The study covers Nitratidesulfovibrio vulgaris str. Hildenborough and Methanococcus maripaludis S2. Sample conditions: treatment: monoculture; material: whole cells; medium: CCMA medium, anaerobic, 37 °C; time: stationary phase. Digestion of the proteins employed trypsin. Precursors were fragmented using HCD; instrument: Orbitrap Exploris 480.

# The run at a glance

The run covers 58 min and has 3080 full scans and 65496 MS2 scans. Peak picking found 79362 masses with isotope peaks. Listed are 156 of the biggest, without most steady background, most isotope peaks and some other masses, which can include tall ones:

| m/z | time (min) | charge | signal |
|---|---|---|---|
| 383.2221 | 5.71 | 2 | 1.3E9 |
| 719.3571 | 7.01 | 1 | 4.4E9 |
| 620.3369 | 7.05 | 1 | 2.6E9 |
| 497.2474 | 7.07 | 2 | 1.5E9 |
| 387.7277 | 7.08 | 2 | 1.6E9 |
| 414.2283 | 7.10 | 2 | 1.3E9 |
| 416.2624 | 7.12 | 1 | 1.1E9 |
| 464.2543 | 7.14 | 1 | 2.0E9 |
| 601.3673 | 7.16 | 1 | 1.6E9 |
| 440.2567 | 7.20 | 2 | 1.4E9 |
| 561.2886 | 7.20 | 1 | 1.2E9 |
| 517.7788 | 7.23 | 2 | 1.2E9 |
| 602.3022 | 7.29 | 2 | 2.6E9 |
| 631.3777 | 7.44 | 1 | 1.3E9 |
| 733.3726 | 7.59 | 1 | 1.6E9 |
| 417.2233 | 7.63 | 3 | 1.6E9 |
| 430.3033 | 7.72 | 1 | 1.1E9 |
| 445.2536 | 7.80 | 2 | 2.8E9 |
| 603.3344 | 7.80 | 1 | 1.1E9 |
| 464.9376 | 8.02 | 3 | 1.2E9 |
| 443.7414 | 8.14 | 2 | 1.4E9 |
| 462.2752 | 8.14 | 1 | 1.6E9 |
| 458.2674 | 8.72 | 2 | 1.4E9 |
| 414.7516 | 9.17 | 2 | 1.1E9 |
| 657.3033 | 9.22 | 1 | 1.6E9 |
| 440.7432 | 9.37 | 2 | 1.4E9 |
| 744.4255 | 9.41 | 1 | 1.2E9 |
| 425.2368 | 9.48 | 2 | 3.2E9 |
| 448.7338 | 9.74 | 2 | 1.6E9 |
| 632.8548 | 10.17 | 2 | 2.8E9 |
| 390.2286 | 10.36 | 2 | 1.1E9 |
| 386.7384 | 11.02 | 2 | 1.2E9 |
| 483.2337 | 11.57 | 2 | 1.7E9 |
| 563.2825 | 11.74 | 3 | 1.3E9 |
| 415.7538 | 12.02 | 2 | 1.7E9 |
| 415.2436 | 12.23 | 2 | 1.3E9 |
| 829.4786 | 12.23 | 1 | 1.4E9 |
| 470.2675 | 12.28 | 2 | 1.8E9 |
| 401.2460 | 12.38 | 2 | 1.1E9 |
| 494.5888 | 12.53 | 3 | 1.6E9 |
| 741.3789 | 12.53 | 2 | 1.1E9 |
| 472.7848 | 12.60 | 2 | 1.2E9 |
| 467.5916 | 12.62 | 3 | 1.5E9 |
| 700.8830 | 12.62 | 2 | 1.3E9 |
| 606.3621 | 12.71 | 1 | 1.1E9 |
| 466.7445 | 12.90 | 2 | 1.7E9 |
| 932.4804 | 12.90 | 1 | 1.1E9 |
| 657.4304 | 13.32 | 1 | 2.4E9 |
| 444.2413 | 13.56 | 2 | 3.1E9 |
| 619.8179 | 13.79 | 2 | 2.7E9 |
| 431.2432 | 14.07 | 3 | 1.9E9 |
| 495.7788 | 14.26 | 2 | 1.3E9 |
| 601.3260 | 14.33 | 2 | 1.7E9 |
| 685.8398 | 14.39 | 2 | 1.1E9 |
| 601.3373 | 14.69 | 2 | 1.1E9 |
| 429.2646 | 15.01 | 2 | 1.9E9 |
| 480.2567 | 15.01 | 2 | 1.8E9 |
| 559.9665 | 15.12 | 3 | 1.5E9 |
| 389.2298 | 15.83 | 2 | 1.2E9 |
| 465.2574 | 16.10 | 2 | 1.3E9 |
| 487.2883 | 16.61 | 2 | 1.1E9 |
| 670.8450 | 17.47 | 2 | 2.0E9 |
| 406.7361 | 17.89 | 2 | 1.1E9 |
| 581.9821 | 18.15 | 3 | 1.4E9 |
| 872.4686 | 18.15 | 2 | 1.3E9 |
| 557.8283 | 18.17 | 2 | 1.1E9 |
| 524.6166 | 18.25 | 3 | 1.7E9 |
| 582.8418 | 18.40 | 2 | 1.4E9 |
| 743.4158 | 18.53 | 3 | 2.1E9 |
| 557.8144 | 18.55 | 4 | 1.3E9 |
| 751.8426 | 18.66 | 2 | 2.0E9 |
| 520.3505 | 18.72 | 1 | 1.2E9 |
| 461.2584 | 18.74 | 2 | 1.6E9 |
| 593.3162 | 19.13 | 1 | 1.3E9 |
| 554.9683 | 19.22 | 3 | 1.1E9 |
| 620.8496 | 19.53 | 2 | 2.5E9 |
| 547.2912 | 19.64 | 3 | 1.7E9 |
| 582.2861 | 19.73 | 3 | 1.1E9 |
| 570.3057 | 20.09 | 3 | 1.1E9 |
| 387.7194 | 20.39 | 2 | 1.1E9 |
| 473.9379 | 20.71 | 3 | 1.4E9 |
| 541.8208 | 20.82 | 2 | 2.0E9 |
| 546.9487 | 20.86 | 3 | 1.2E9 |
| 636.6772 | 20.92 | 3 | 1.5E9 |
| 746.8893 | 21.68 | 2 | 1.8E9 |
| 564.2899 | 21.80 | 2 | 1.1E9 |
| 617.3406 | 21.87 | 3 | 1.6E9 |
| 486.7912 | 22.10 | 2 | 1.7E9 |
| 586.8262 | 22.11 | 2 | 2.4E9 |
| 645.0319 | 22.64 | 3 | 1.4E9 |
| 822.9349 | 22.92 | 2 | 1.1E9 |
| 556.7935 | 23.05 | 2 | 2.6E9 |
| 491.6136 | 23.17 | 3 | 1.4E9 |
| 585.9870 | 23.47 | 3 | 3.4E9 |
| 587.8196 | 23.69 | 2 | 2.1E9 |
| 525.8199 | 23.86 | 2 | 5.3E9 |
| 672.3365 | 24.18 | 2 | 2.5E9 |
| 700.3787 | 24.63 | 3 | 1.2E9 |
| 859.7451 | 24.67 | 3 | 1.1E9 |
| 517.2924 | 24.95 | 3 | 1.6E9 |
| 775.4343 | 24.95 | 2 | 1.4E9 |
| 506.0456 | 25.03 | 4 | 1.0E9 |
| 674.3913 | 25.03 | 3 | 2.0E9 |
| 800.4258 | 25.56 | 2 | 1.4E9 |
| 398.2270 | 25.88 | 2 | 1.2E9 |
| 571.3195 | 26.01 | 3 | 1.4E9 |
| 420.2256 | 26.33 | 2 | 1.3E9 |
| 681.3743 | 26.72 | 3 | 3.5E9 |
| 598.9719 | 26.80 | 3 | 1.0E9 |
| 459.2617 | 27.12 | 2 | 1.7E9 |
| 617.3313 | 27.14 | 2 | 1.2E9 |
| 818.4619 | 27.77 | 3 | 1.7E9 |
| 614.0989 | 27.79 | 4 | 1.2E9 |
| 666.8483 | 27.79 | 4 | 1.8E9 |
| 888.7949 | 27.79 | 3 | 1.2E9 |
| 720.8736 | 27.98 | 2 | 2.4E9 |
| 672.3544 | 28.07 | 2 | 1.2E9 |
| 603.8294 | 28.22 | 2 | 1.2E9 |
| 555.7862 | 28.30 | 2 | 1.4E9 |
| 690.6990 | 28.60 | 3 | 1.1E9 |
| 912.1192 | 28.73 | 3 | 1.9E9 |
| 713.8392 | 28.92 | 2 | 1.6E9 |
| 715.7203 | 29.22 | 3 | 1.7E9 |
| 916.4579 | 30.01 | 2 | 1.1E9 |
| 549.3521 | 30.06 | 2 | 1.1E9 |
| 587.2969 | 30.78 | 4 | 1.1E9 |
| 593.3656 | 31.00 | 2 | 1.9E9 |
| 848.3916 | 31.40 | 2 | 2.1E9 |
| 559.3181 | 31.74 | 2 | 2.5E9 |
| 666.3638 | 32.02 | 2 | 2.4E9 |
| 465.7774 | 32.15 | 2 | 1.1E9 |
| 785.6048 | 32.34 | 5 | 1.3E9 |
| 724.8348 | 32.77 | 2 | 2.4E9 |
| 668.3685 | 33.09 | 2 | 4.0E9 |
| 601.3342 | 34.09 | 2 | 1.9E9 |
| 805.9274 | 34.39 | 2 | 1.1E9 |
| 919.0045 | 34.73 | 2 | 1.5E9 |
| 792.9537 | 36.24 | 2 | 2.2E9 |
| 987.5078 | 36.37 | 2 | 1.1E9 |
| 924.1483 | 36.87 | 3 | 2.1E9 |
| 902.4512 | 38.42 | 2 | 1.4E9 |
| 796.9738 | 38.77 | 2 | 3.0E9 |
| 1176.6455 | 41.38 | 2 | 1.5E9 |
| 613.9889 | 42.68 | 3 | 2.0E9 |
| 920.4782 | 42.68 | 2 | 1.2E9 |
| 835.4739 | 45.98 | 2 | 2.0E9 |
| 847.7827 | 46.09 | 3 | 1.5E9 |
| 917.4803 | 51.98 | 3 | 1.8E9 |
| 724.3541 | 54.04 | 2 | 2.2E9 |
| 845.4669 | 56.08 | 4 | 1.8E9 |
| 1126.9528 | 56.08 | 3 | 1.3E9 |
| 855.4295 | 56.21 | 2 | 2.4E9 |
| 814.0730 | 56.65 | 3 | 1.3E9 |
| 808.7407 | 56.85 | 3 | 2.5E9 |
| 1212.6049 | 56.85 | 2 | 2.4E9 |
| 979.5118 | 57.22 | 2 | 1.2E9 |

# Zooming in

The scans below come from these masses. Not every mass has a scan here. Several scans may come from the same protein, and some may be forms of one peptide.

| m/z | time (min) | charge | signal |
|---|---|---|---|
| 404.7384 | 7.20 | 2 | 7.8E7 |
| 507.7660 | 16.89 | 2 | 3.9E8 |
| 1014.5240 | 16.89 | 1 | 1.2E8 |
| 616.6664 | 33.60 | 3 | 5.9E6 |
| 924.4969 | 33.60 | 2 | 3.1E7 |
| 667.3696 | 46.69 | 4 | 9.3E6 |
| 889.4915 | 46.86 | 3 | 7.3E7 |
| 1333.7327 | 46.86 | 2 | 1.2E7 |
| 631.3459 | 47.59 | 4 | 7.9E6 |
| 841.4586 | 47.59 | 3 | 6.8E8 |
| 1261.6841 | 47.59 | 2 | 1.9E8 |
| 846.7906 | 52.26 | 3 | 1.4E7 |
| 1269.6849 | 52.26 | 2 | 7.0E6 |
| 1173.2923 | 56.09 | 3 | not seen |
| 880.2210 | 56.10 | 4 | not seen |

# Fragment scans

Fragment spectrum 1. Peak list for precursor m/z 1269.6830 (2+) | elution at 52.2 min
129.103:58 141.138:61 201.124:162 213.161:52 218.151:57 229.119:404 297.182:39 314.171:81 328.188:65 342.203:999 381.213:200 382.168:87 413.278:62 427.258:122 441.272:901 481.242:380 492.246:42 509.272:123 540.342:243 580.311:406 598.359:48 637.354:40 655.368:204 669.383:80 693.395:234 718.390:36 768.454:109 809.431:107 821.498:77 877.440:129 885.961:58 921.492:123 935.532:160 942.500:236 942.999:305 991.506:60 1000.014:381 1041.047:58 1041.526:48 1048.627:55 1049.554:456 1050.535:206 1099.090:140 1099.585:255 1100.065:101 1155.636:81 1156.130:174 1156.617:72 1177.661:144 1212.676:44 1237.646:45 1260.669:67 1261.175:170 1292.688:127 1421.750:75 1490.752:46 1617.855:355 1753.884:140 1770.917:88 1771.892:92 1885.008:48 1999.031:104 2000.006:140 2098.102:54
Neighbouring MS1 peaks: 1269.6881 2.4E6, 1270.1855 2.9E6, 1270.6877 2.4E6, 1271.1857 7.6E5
Ions assigned: y(2) +AK at 218.151, y(3) +Y at 381.213, y(4) +Q at 509.272, y(5) +A at 580.311, y(6) +L at 693.395, y(7) +K at 821.498, y(8) +N at 935.532, y(9) +I at 1048.627, y(10) +E at 1177.661, y(11) +D at 1292.688, y(12) +E at 1421.750, y(14) +PV at 1617.855, y(14)++ at 809.431, y(15) +H[+15.9949] at 1770.917, y(15)++ at 885.961, y(16)++ +L at 942.500, y(17) +D at 1999.031, y(17)++ at 1000.014, y(18) +V at 2098.102, y(18)++ at 1049.554, y(19)++ +V at 1099.090, y(20)++ +L at 1155.636, b(2) +DI at 229.119, b(3) +L at 342.203, b(4) +V at 441.272, b(5) +V at 540.342, b(6) +D at 655.368, b(7) +L at 768.454, b(13) at 1490.752, y(1)-H2O at 129.103, y(4)-NH3 at 492.246, y(15)-NH3 at 1753.884, y(15)-NH3++ at 877.440, y(17)-NH3++ at 991.506, y(18)-NH3++ at 1041.047, b(6)-H2O at 637.354, a(2) at 201.124, a(4) at 413.278, precursor-H2O++ at 1260.669, precursor-NH3++ at 1261.175, LV internal at 213.161, VVD internal at 314.171, VDL internal at 328.188, LVVD internal at 427.258, VDLH[+15.9949] internal at 481.242, y(16)++ isotope at 942.999, y(19)++ isotope at 1099.585, y(20)++ isotope at 1156.130
Top hit: DILVVDLH[+15.9949]PVEDEINKLAQYAK (probable)
Protein: Tetrahydromethanopterin S-methyltransferase subunit B (mtrB, Q6LWZ1)

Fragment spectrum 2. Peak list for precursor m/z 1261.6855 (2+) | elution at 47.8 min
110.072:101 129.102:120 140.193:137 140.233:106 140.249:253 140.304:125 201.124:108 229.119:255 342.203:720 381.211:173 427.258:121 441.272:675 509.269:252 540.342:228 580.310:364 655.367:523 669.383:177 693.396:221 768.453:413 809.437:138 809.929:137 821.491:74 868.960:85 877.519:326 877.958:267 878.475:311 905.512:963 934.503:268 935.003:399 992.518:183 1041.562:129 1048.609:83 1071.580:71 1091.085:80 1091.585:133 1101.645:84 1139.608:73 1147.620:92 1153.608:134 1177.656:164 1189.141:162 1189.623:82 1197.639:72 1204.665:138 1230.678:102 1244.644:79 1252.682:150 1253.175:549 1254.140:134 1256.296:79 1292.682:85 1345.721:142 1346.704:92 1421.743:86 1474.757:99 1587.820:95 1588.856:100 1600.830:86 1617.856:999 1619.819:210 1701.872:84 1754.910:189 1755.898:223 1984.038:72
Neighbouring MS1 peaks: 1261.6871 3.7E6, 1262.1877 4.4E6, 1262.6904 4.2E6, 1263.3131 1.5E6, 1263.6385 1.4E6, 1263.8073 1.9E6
Against scan 1, this peptide measures about 15.99 Da lighter. Shared peaks include scan 1's y(6), y(7), y(9), y(10), y(11), y(12), y(14) and y(14)++. Shifted by that mass, divided by the ion's charge: that scan's b(13) to 1474.757, y(15) to 1754.910, y(15)++ to 877.958, y(16)++ to 934.503, y(18)++ to 1041.562.
Ions assigned: y(3) +YAK at 381.211, y(4) +Q at 509.269, y(5) +A at 580.310, y(6) +L at 693.396, y(7) +K at 821.491, y(9) +IN at 1048.609, y(10) +E at 1177.656, y(11) +D at 1292.682, y(12) +E at 1421.743, y(14) +PV at 1617.856, y(14)++ at 809.437, y(15) +H at 1754.910, y(15)++ at 877.958, y(16)++ +L at 934.503, y(18)++ +VD at 1041.562, y(19)++ +V at 1091.085, y(20)++ +L at 1147.620, b(2) +DI at 229.119, b(3) +L at 342.203, b(4) +V at 441.272, b(5) +V at 540.342, b(6) +D at 655.367, b(7) +L at 768.453, b(8) +H at 905.512, b(10) +PV at 1101.645, b(11) +E at 1230.678, b(13) +DE at 1474.757, b(14) +I at 1587.820, b(15) +N at 1701.872, b(19)++ at 1071.580, y(1)-H2O at 129.102, y(14)-NH3 at 1600.830, y(15)-H2O++ at 868.960, a(2) at 201.124, a(8) at 877.519, precursor-H2O++ at 1252.682, precursor-NH3++ at 1253.175, LVVD internal at 427.258, imm(H) at 110.072, y(16)++ isotope at 935.003, y(19)++ isotope at 1091.585
Top hit: DILVVDLHPVEDEINKLAQYAK (secure)
Protein: Tetrahydromethanopterin S-methyltransferase subunit B (mtrB, Q6LWZ1)

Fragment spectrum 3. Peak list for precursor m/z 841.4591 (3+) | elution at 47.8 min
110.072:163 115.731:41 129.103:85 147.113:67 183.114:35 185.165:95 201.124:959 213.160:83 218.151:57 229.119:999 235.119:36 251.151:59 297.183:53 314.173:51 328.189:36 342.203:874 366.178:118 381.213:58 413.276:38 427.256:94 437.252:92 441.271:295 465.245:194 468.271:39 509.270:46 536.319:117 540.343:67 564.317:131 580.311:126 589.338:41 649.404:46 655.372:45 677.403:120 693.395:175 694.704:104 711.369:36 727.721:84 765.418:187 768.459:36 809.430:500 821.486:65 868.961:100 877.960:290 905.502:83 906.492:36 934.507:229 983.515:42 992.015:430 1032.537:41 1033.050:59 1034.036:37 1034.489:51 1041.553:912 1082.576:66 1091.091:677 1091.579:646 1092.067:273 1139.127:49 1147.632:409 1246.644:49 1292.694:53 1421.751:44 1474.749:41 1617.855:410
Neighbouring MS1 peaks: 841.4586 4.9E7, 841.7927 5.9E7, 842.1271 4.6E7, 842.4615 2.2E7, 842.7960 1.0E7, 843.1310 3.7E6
The same neutral mass as scan 2, in a different charge state and at about the same time. Recurring here: scan 2's y(12), y(14), y(14)++, y(15)++, y(16)++, y(18)++, y(19)++ and y(20)++.
Ions assigned: y(1) +K at 147.113, y(2) +A at 218.151, y(3) +Y at 381.213, y(4) +Q at 509.270, y(5) +A at 580.311, y(6) +L at 693.395, y(7) +K at 821.486, y(8)++ +N at 468.271, y(10)++ +EI at 589.338, y(11) +D at 1292.694, y(12) +E at 1421.751, y(12)++ at 711.369, y(14) +PV at 1617.855, y(14)++ at 809.430, y(15)++ +H at 877.960, y(16)++ +L at 934.507, y(17)++ +D at 992.015, y(18)++ +V at 1041.553, y(19)++ +V at 1091.091, y(19)+++ at 727.721, y(20)++ +L at 1147.632, y(20)+++ at 765.418, b(2) +DI at 229.119, b(3) +L at 342.203, b(4) +V at 441.271, b(5) +V at 540.343, b(6) +D at 655.372, b(7) +L at 768.459, b(8) +H at 905.502, b(13) at 1474.749, y(1)-H2O at 129.103, y(15)-H2O++ at 868.961, y(17)-NH3++ at 983.515, y(18)-H2O++ at 1032.537, y(18)-NH3++ at 1033.050, y(19)-NH3++ at 1082.576, y(20)-NH3++ at 1139.127, b(16)-H2O++ at 906.492, a(2) at 201.124, a(4) at 413.276, LV-CO internal at 185.165, LV internal at 213.160, HP internal at 235.119, LH internal at 251.151, VVD internal at 314.173, VDL internal at 328.189, DLH internal at 366.178, LVVD internal at 427.256, VDLH internal at 465.245, imm(H) at 110.072
Top hit: DILVVDLHPVEDEINKLAQYAK (secure)
Protein: Tetrahydromethanopterin S-methyltransferase subunit B (mtrB, Q6LWZ1)

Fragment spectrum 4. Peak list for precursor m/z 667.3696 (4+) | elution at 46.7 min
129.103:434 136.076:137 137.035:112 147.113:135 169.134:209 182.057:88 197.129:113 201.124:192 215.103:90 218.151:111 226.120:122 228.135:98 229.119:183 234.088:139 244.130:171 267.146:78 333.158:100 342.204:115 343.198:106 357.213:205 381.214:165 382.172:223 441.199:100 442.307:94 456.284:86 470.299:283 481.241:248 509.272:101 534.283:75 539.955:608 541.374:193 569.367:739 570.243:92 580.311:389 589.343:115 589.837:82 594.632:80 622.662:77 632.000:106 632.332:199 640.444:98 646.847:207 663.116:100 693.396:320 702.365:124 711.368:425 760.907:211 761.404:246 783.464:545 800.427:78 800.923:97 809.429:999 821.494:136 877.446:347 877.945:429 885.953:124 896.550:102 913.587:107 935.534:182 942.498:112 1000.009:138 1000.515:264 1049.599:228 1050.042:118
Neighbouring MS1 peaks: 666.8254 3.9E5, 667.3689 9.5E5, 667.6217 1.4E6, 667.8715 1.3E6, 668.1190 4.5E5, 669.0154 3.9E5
Relative to scan 1, this peptide measures about 128.10 Da heavier. Shared peaks include that scan's y(5), y(6), y(7), y(8), y(14)++, y(15)++, y(16)++ and y(17)++. Moved by the same mass: that scan's b(2) to 357.213 (b(3) here), b(3) to 470.299 (b(4) here), b(4) to 569.367 (b(5) here), b(6) to 783.464 (b(7) here), b(7) to 896.550 (b(8) here).
Ions assigned: y(1) +K at 147.113, y(2) +A at 218.151, y(3) +Y at 381.214, y(4) +Q at 509.272, y(5) +A at 580.311, y(6) +L at 693.396, y(7) +K at 821.494, y(8) +N at 935.534, y(11)++ +DEI at 646.847, y(12)++ +E at 711.368, y(13)++ +V at 760.907, y(14)++ +P at 809.429, y(14)+++ at 539.955, y(15)++ +H[+15.9949] at 885.953, y(16)++ +L at 942.498, y(17)++ +D at 1000.009, b(2) +KD at 244.130, b(3) +I at 357.213, b(4) +L at 470.299, b(5) +V at 569.367, b(7) +VD at 783.464, b(8) +L at 896.550, b(9) +H[+15.9949] at 1049.599, y(1)-H2O at 129.103, y(2)-NH3 at 201.124, y(12)-H2O++ at 702.365, y(14)-H2O++ at 800.427, y(15)-NH3++ at 877.446, b(2)-H2O at 226.120, b(14)-H2O++ at 800.923, a(5) at 541.374, precursor-NH3++++ at 663.116, PV-CO internal at 169.134, PV internal at 197.129, VD internal at 215.103, IN internal at 228.135, DI internal at 229.119, LH[+15.9949] internal at 267.146, DIL internal at 342.204, DLH[+15.9949] internal at 382.172, PVED internal at 441.199, VDLH[+15.9949] internal at 481.241, PVEDE internal at 570.243, imm(Y) at 136.076, y(13)++ isotope at 761.404, y(15)-NH3++ isotope at 877.945, y(17)++ isotope at 1000.515
Top hit: KDILVVDLH[+15.9949]PVEDEINKLAQYAK (probable)
Protein: Tetrahydromethanopterin S-methyltransferase subunit B (mtrB, Q6LWZ1)

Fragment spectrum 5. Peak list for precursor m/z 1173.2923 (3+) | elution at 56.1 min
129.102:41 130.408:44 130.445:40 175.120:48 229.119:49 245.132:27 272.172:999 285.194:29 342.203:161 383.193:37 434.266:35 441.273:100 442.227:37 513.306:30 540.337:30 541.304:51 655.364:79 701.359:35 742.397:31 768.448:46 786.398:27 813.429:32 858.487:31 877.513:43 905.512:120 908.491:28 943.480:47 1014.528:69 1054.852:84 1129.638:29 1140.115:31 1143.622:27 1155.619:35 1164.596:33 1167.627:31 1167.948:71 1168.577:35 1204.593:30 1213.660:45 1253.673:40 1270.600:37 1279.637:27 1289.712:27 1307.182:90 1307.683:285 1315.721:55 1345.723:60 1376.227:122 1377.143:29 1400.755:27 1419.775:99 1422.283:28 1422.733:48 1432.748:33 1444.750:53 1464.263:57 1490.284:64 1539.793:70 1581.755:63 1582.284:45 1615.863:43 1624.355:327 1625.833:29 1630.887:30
Compared with scan 2, the neutral mass is about 995.50 Da heavier. Recurring here: scan 2's b(2), b(3), b(4), b(5), b(6), b(7) and b(8). Moved by the same mass, divided by the ion's charge: that scan's y(14)++ to 1307.182 (y(23)++ here).
Ions assigned: y(1) +R at 175.120, y(2) +P at 272.172, y(6) at 701.359, y(8) +LE at 943.480, y(9) +A at 1014.528, y(11) +AK at 1213.660, y(23)++ at 1307.182, b(2) +DI at 229.119, b(3) +L at 342.203, b(4) +V at 441.273, b(5) +V at 540.337, b(6) +D at 655.364, b(7) +L at 768.448, b(8) +H at 905.512, b(12) at 1345.723, b(25)-NH3++ at 1400.755, a(8) at 877.513, precursor-NH3+++ at 1167.627
Top hit: DILVVDLHPVEDEINKLAQYAKALENSLDPR (probable)
Protein: Tetrahydromethanopterin S-methyltransferase subunit B (mtrB, Q6LWZ1)

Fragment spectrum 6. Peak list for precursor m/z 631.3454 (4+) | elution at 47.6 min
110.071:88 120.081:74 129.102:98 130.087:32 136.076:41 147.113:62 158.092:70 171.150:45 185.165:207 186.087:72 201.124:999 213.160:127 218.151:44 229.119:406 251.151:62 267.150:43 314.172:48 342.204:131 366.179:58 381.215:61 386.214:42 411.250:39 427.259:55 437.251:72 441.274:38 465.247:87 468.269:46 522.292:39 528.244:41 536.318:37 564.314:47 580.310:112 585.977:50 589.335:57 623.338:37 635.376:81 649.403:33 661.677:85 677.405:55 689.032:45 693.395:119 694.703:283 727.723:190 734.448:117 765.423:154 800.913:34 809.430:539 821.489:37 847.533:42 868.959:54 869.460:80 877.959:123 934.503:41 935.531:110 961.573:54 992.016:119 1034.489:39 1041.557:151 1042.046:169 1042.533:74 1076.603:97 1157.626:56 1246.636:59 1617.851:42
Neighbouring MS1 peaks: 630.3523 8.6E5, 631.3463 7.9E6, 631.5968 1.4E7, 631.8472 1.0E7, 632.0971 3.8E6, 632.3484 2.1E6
The same neutral mass as scan 3, in a different charge state and at about the same time. The peaks in common include that scan's y(14), y(14)++, y(15)++, y(16)++, y(17)++, y(18)++, y(19)+++ and y(20)+++.
Ions assigned: y(1) +K at 147.113, y(2) +A at 218.151, y(3) +Y at 381.215, y(5) +AQ at 580.310, y(6) +L at 693.395, y(7) +K at 821.489, y(7)++ at 411.250, y(8) +N at 935.531, y(8)++ at 468.269, y(10)++ +EI at 589.335, y(14) at 1617.851, y(14)++ at 809.430, y(15)++ +H at 877.959, y(16)++ +L at 934.503, y(16)+++ at 623.338, y(17)++ +D at 992.016, y(17)+++ at 661.677, y(18)++ +V at 1041.557, y(18)+++ at 694.703, y(19)+++ +V at 727.723, y(20)+++ +L at 765.423, b(2) +DI at 229.119, b(3) +L at 342.204, b(4) +V at 441.274, y(1)-H2O at 129.102, y(1)-NH3 at 130.087, y(14)-NH3++ at 800.913, y(15)-H2O++ at 868.959, a(2) at 201.124, LV-CO internal at 185.165, LV internal at 213.160, LH internal at 251.151, VVD internal at 314.172, DLH internal at 366.179, LVVD internal at 427.259, VDLH internal at 465.247, imm(H) at 110.071, imm(Y) at 136.076, y(15)-H2O++ isotope at 869.460
Top hit: DILVVDLHPVEDEINKLAQYAK (secure)
Protein: Tetrahydromethanopterin S-methyltransferase subunit B (mtrB, Q6LWZ1)

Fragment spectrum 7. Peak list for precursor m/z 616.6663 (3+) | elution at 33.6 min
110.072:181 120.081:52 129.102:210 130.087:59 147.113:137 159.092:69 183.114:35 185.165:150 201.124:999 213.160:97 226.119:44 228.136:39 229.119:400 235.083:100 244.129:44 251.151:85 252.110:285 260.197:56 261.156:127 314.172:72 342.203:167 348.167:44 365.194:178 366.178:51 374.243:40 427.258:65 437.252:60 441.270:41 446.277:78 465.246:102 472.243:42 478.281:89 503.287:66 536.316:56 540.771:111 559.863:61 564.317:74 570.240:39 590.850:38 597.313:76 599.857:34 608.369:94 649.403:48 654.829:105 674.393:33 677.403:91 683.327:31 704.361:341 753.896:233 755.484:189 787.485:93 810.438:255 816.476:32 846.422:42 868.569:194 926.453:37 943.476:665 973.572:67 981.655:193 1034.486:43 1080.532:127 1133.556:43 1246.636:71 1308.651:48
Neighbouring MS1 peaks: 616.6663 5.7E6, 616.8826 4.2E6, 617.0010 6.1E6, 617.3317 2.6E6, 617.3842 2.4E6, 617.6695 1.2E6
Compared with scan 6, the neutral mass is about 674.38 Da lighter. Recurring here: scan 6's b(2), b(3), b(4) and y(1). Shifted by that mass, divided by the ion's charge: scan 6's y(8) to 261.156 (y(2) here), y(14) to 943.476 (y(8) here), y(14)++ to 472.243 (y(8)++ here), y(15)++ to 540.771 (y(9)++ here), y(16)++ to 597.313 (y(10)++ here).
Ions assigned: y(1) +K at 147.113, y(2) +N at 261.156, y(3) +I at 374.243, y(4) +E at 503.287, y(7) +VED at 846.422, y(8) +P at 943.476, y(8)++ at 472.243, y(9) +H at 1080.532, y(9)++ at 540.771, y(10)++ +L at 597.313, y(11) +D at 1308.651, y(11)++ at 654.829, y(12)++ +V at 704.361, y(13)++ +V at 753.896, y(14)++ +L at 810.438, b(2) +DI at 229.119, b(3) +L at 342.203, b(4) +V at 441.270, y(1)-H2O at 129.102, y(1)-NH3 at 130.087, y(2)-NH3 at 244.129, y(8)-NH3 at 926.453, a(2) at 201.124, LV-CO internal at 185.165, LV internal at 213.160, IN internal at 228.136, LH internal at 251.151, VVD internal at 314.172, DLH internal at 366.178, LVVD internal at 427.258, VDLH internal at 465.246, PVEDE internal at 570.240, PVEDEI internal at 683.327, imm(H) at 110.072
Top hit: DILVVDLHPVEDEINK (secure)
Protein: Tetrahydromethanopterin S-methyltransferase subunit B (mtrB, Q6LWZ1)
Probably co-isolated: NHILPVIWLK/2 at m/z 616.88, with b(2) at 252.110, y(2) at 260.197, b(3) at 365.194, y(3) at 446.277, b(4) at 478.281, y(6) at 755.484, b(7) at 787.485, y(7) at 868.569, y(8) at 981.655

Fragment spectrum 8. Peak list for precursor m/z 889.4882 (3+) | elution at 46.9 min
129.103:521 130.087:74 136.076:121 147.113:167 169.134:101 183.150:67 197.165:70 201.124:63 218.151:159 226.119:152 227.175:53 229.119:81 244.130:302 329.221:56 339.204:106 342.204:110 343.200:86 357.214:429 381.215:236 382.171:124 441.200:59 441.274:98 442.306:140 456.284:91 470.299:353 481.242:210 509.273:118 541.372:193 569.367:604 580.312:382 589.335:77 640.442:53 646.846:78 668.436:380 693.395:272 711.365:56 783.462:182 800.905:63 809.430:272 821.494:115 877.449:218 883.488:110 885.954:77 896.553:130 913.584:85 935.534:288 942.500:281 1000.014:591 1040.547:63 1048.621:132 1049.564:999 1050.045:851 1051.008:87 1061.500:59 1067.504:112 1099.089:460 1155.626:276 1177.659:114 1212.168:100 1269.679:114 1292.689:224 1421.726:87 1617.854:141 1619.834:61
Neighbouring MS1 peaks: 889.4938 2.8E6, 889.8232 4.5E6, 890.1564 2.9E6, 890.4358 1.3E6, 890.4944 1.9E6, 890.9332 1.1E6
The same neutral mass as scan 4, in a different charge state and at about the same time. Shared peaks include scan 4's y(7), y(8), y(11)++, y(12)++, y(14)++, y(15)++, y(16)++ and y(17)++.
Ions assigned: y(1) +K at 147.113, y(2) +A at 218.151, y(3) +Y at 381.215, y(4) +Q at 509.273, y(5) +A at 580.312, y(6) +L at 693.395, y(7) +K at 821.494, y(8) +N at 935.534, y(9) +I at 1048.621, y(10) +E at 1177.659, y(10)++ at 589.335, y(11) +D at 1292.689, y(11)++ at 646.846, y(12) +E at 1421.726, y(12)++ at 711.365, y(14) +PV at 1617.854, y(14)++ at 809.430, y(15)++ +H[+15.9949] at 885.954, y(16)++ +L at 942.500, y(17)++ +D at 1000.014, y(19)++ +VV at 1099.089, y(20)++ +L at 1155.626, y(21)++ +I at 1212.168, y(22)++ +D at 1269.679, b(2) +KD at 244.130, b(3) +I at 357.214, b(4) +L at 470.299, b(5) +V at 569.367, b(6) +V at 668.436, b(7) +D at 783.462, b(8) +L at 896.553, y(1)-H2O at 129.103, y(1)-NH3 at 130.087, y(2)-NH3 at 201.124, y(15)-NH3++ at 877.449, y(18)-H2O++ at 1040.547, b(2)-H2O at 226.119, b(3)-H2O at 339.204, a(3) at 329.221, a(4) at 442.306, a(5) at 541.372, a(6) at 640.442, precursor-H2O+++ at 883.488, IL internal at 227.175, DI internal at 229.119, DIL internal at 342.204, DLH[+15.9949] internal at 382.171, PVED internal at 441.200, DILV internal at 441.274, VDLH[+15.9949] internal at 481.242, imm(Y) at 136.076
Top hit: KDILVVDLH[+15.9949]PVEDEINKLAQYAK (probable)
Protein: Tetrahydromethanopterin S-methyltransferase subunit B (mtrB, Q6LWZ1)

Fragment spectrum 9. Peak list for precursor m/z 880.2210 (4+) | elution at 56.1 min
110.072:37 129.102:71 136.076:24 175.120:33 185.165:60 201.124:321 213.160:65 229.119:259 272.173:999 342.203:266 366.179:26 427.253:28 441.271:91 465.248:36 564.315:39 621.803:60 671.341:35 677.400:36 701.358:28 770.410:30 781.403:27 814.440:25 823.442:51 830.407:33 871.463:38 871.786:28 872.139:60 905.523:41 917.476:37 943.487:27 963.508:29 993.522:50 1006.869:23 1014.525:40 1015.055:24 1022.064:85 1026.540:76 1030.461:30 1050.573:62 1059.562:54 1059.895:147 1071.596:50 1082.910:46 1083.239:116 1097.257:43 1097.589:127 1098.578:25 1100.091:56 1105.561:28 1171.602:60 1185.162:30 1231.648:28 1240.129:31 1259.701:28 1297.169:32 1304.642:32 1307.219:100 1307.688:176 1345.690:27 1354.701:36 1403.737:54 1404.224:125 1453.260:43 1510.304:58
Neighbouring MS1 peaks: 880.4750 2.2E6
The same neutral mass as scan 5, at another charge and at about the same time. Recurring here: scan 5's b(3), b(4), b(8), y(1), y(2), y(6), y(8) and y(9).
Ions assigned: y(1) +R at 175.120, y(2) +P at 272.173, y(6) at 701.358, y(7) +E at 830.407, y(8) +L at 943.487, y(9) +A at 1014.525, y(23)+++ at 871.786, y(24)+++ +H at 917.476, y(26)+++ +DL at 993.522, y(27)+++ +V at 1026.540, y(28)+++ +V at 1059.562, y(29)+++ +L at 1097.257, b(2) +DI at 229.119, b(3) +L at 342.203, b(4) +V at 441.271, b(8) at 905.523, b(12) at 1345.690, b(27)+++ at 1006.869, b(29)+++ +LD at 1082.910, b(17)-NH3++ at 963.508, a(2) at 201.124, LV-CO internal at 185.165, LV internal at 213.160, DLH internal at 366.179, LVVD internal at 427.253, VDLH internal at 465.248, imm(H) at 110.072, imm(Y) at 136.076, y(28)+++ isotope at 1059.895, b(29)+++ isotope at 1083.239, y(29)+++ isotope at 1097.589
Top hit: DILVVDLHPVEDEINKLAQYAKALENSLDPR (secure)
Protein: Tetrahydromethanopterin S-methyltransferase subunit B (mtrB, Q6LWZ1)

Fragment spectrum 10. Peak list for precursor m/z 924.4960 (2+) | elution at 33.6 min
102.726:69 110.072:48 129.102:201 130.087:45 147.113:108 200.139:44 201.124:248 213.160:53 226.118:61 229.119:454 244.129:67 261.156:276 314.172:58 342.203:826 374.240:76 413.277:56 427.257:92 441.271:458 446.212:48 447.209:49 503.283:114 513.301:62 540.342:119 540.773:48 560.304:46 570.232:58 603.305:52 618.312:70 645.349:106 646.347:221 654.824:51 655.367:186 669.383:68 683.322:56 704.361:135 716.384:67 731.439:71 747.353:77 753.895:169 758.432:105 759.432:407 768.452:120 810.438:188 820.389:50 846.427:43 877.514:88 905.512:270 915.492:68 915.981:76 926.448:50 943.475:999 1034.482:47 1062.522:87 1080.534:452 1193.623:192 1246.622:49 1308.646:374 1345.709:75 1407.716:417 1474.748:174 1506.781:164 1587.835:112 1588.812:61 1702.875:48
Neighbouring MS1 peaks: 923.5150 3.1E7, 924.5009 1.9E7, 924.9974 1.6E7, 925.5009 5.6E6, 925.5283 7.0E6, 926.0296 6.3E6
Same neutral mass as scan 7, at another charge and at about the same time. Shared peaks include that scan's y(8), y(9), y(9)++, y(11), y(11)++, y(12)++, y(13)++ and y(14)++.
Ions assigned: y(1) +K at 147.113, y(2) +N at 261.156, y(3) +I at 374.240, y(4) +E at 503.283, y(5) +D at 618.312, y(6) +E at 747.353, y(7) +V at 846.427, y(8) +P at 943.475, y(9) +H at 1080.534, y(9)++ at 540.773, y(10) +L at 1193.623, y(11) +D at 1308.646, y(11)++ at 654.824, y(12) +V at 1407.716, y(12)++ at 704.361, y(13) +V at 1506.781, y(13)++ at 753.895, y(14)++ +L at 810.438, b(2) +DI at 229.119, b(3) +L at 342.203, b(4) +V at 441.271, b(5) +V at 540.342, b(6) +D at 655.367, b(7) +L at 768.452, b(8) +H at 905.512, b(12) at 1345.709, b(13) +E at 1474.748, b(14) +I at 1587.835, y(1)-H2O at 129.102, y(1)-NH3 at 130.087, y(2)-NH3 at 244.129, y(8)-NH3 at 926.448, y(9)-H2O at 1062.522, a(2) at 201.124, a(4) at 413.277, a(8) at 877.514, precursor-H2O++ at 915.492, precursor-NH3++ at 915.981, LV internal at 213.160, VVD internal at 314.172, LVVD internal at 427.257, PVEDEI internal at 683.322, imm(H) at 110.072
Top hit: DILVVDLHPVEDEINK (secure)
Protein: Tetrahydromethanopterin S-methyltransferase subunit B (mtrB, Q6LWZ1)

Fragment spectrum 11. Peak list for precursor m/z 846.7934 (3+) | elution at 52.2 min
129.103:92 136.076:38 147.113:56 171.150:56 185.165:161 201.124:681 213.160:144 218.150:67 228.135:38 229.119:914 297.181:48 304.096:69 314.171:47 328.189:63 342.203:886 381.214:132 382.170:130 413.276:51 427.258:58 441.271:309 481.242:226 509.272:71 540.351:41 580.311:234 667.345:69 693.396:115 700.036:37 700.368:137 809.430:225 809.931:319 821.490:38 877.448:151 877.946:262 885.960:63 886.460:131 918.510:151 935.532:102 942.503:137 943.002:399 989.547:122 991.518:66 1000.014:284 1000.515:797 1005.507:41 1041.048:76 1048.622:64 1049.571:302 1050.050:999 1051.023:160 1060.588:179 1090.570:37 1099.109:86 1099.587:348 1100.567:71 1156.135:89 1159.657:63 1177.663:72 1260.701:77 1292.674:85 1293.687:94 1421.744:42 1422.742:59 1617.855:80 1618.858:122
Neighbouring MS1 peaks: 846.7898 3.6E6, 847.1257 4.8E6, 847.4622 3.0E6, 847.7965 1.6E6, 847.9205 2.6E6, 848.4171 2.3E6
Same neutral mass as scan 1, at another charge and at about the same time. The peaks in common include scan 1's y(9), y(10), y(12), y(14), y(14)++, y(15)++, y(16)++ and y(17)++.
Ions assigned: y(1) +K at 147.113, y(2) +A at 218.150, y(3) +Y at 381.214, y(4) +Q at 509.272, y(5) +A at 580.311, y(6) +L at 693.396, y(7) +K at 821.490, y(8) +N at 935.532, y(9) +I at 1048.622, y(10) +E at 1177.663, y(12) +ED at 1421.744, y(14) +PV at 1617.855, y(14)++ at 809.430, y(15)++ +H[+15.9949] at 885.960, y(16)++ +L at 942.503, y(17)++ +D at 1000.014, b(2) +DI at 229.119, b(3) +L at 342.203, b(4) +V at 441.271, y(1)-H2O at 129.103, y(8)-NH3 at 918.510, y(10)-H2O at 1159.657, y(15)-NH3++ at 877.448, y(19)-NH3++ at 1090.570, a(2) at 201.124, a(4) at 413.276, LV-CO internal at 185.165, LV internal at 213.160, IN internal at 228.135, VVD internal at 314.171, VDL internal at 328.189, DLH[+15.9949] internal at 382.170, LVVD internal at 427.258, VDLH[+15.9949] internal at 481.242, imm(Y) at 136.076, y(14)++ isotope at 809.931, y(15)-NH3++ isotope at 877.946, y(15)++ isotope at 886.460, y(12) isotope at 1422.742, y(14) isotope at 1618.858
Top hit: DILVVDLH[+15.9949]PVEDEINKLAQYAK (favoured)
Protein: Tetrahydromethanopterin S-methyltransferase subunit B (mtrB, Q6LWZ1), if the peptide is right

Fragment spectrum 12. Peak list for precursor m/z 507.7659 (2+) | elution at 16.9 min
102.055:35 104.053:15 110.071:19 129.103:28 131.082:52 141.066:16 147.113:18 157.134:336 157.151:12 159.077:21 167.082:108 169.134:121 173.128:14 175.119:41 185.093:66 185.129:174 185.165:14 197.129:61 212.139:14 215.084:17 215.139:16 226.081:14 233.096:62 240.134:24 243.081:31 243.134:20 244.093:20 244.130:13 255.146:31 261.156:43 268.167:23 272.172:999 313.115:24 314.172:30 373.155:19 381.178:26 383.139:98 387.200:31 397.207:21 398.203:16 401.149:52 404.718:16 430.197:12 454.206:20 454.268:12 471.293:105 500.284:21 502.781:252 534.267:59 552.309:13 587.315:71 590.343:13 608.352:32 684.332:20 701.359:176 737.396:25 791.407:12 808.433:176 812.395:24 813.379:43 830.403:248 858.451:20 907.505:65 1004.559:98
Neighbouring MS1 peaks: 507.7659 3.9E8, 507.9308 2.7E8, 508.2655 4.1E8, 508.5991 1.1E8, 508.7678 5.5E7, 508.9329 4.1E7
Compared with scan 9, this peptide measures about 2503.34 Da lighter. The peaks in common include that scan's y(1), y(2), y(6) and y(7).
Ions assigned: y(1) +R at 175.119, y(2) +P at 272.172, y(3) +D at 387.200, y(4) +L at 500.284, y(5) +S at 587.315, y(6) +N at 701.359, y(7) +E at 830.403, b(2) +AL at 185.129, b(3) +E at 314.172, y(2)-NH3 at 255.146, y(6)-NH3 at 684.332, y(7)-H2O at 812.395, y(7)-NH3 at 813.379, a(2) at 157.134, LE-CO internal at 215.139, EN-H2O internal at 226.081, LE internal at 243.134, EN internal at 244.093, NSLD internal at 430.197, imm(E) at 102.055
Top hit: ALENSLDPR (secure)
Protein: Tetrahydromethanopterin S-methyltransferase subunit B (mtrB, Q6LWZ1)
Probably co-isolated: EMGTVPVAEHPLNK/3 at m/z 507.93, with y(1) at 147.113, y(2) at 261.156, y(4) at 471.293, y(5) at 608.352, y(6) at 737.396, y(7) at 808.433, y(8) at 907.505, y(9) at 1004.559

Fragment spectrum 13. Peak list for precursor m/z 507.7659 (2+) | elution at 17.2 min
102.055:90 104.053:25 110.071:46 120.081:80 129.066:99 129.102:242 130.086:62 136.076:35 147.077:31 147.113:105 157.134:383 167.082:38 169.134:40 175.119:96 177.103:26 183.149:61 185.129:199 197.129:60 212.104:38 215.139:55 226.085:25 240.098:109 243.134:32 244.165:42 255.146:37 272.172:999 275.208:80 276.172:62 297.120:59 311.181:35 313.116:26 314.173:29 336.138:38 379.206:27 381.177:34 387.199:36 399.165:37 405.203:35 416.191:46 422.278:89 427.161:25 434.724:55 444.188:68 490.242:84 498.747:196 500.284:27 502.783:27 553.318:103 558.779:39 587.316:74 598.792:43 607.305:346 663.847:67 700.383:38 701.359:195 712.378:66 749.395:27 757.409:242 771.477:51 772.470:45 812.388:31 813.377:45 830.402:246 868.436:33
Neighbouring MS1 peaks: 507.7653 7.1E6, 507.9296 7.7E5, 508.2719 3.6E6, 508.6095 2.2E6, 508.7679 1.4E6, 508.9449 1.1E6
Same precursor as scan 12 and at about the same time. Shared peaks include scan 12's b(3), y(1), y(2), y(3), y(4), y(5), y(6) and y(7).
Ions assigned: y(1) +R at 175.119, y(2) +P at 272.172, y(3) +D at 387.199, y(4) +L at 500.284, y(5) +S at 587.316, y(6) +N at 701.359, y(7) +E at 830.402, b(2) +AL at 185.129, b(3) +E at 314.173, y(2)-NH3 at 255.146, y(7)-H2O at 812.388, y(7)-NH3 at 813.377, a(2) at 157.134, LE-CO internal at 215.139, LE internal at 243.134, imm(E) at 102.055
Top hit: ALENSLDPR (secure)
Protein: Tetrahydromethanopterin S-methyltransferase subunit B (mtrB, Q6LWZ1)
Probably co-isolated: EQGFMFKK/2 at m/z 507.76, with y(1) at 147.113, y(2) at 275.208, y(3) at 422.278, y(4) at 553.318, y(5) at 700.383, y(6) at 757.409

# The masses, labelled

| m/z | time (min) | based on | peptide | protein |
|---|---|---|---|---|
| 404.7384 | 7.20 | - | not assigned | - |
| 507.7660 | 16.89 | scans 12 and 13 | ALENSLDPR | mtrB |
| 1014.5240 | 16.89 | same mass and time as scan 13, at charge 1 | ALENSLDPR | mtrB |
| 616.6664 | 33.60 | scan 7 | DILVVDLHPVEDEINK | mtrB |
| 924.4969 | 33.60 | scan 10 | DILVVDLHPVEDEINK | mtrB |
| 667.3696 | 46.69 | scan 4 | KDILVVDLH[+15.9949]PVEDEINKLAQYAK | mtrB |
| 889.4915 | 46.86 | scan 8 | KDILVVDLH[+15.9949]PVEDEINKLAQYAK | mtrB |
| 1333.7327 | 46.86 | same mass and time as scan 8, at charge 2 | KDILVVDLH[+15.9949]PVEDEINKLAQYAK | mtrB |
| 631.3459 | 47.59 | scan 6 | DILVVDLHPVEDEINKLAQYAK | mtrB |
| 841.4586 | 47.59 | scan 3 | DILVVDLHPVEDEINKLAQYAK | mtrB |
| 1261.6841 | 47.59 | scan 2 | DILVVDLHPVEDEINKLAQYAK | mtrB |
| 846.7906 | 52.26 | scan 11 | DILVVDLH[+15.9949]PVEDEINKLAQYAK (uncertain) | mtrB, if the peptide is right |
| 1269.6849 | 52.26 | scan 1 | DILVVDLH[+15.9949]PVEDEINKLAQYAK | mtrB |
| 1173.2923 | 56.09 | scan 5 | DILVVDLHPVEDEINKLAQYAKALENSLDPR | mtrB |
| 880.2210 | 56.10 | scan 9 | DILVVDLHPVEDEINKLAQYAKALENSLDPR | mtrB |

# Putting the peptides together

- Scans 1, 2, 3, 4, 5, 6, 7, 8, 9, 10, 12 and 13: 5 peptides of Tetrahydromethanopterin S-methyltransferase subunit B (mtrB, Q6LWZ1). These scans cover residues 26-57 of its 108 residues. Scan 11 may belong here too.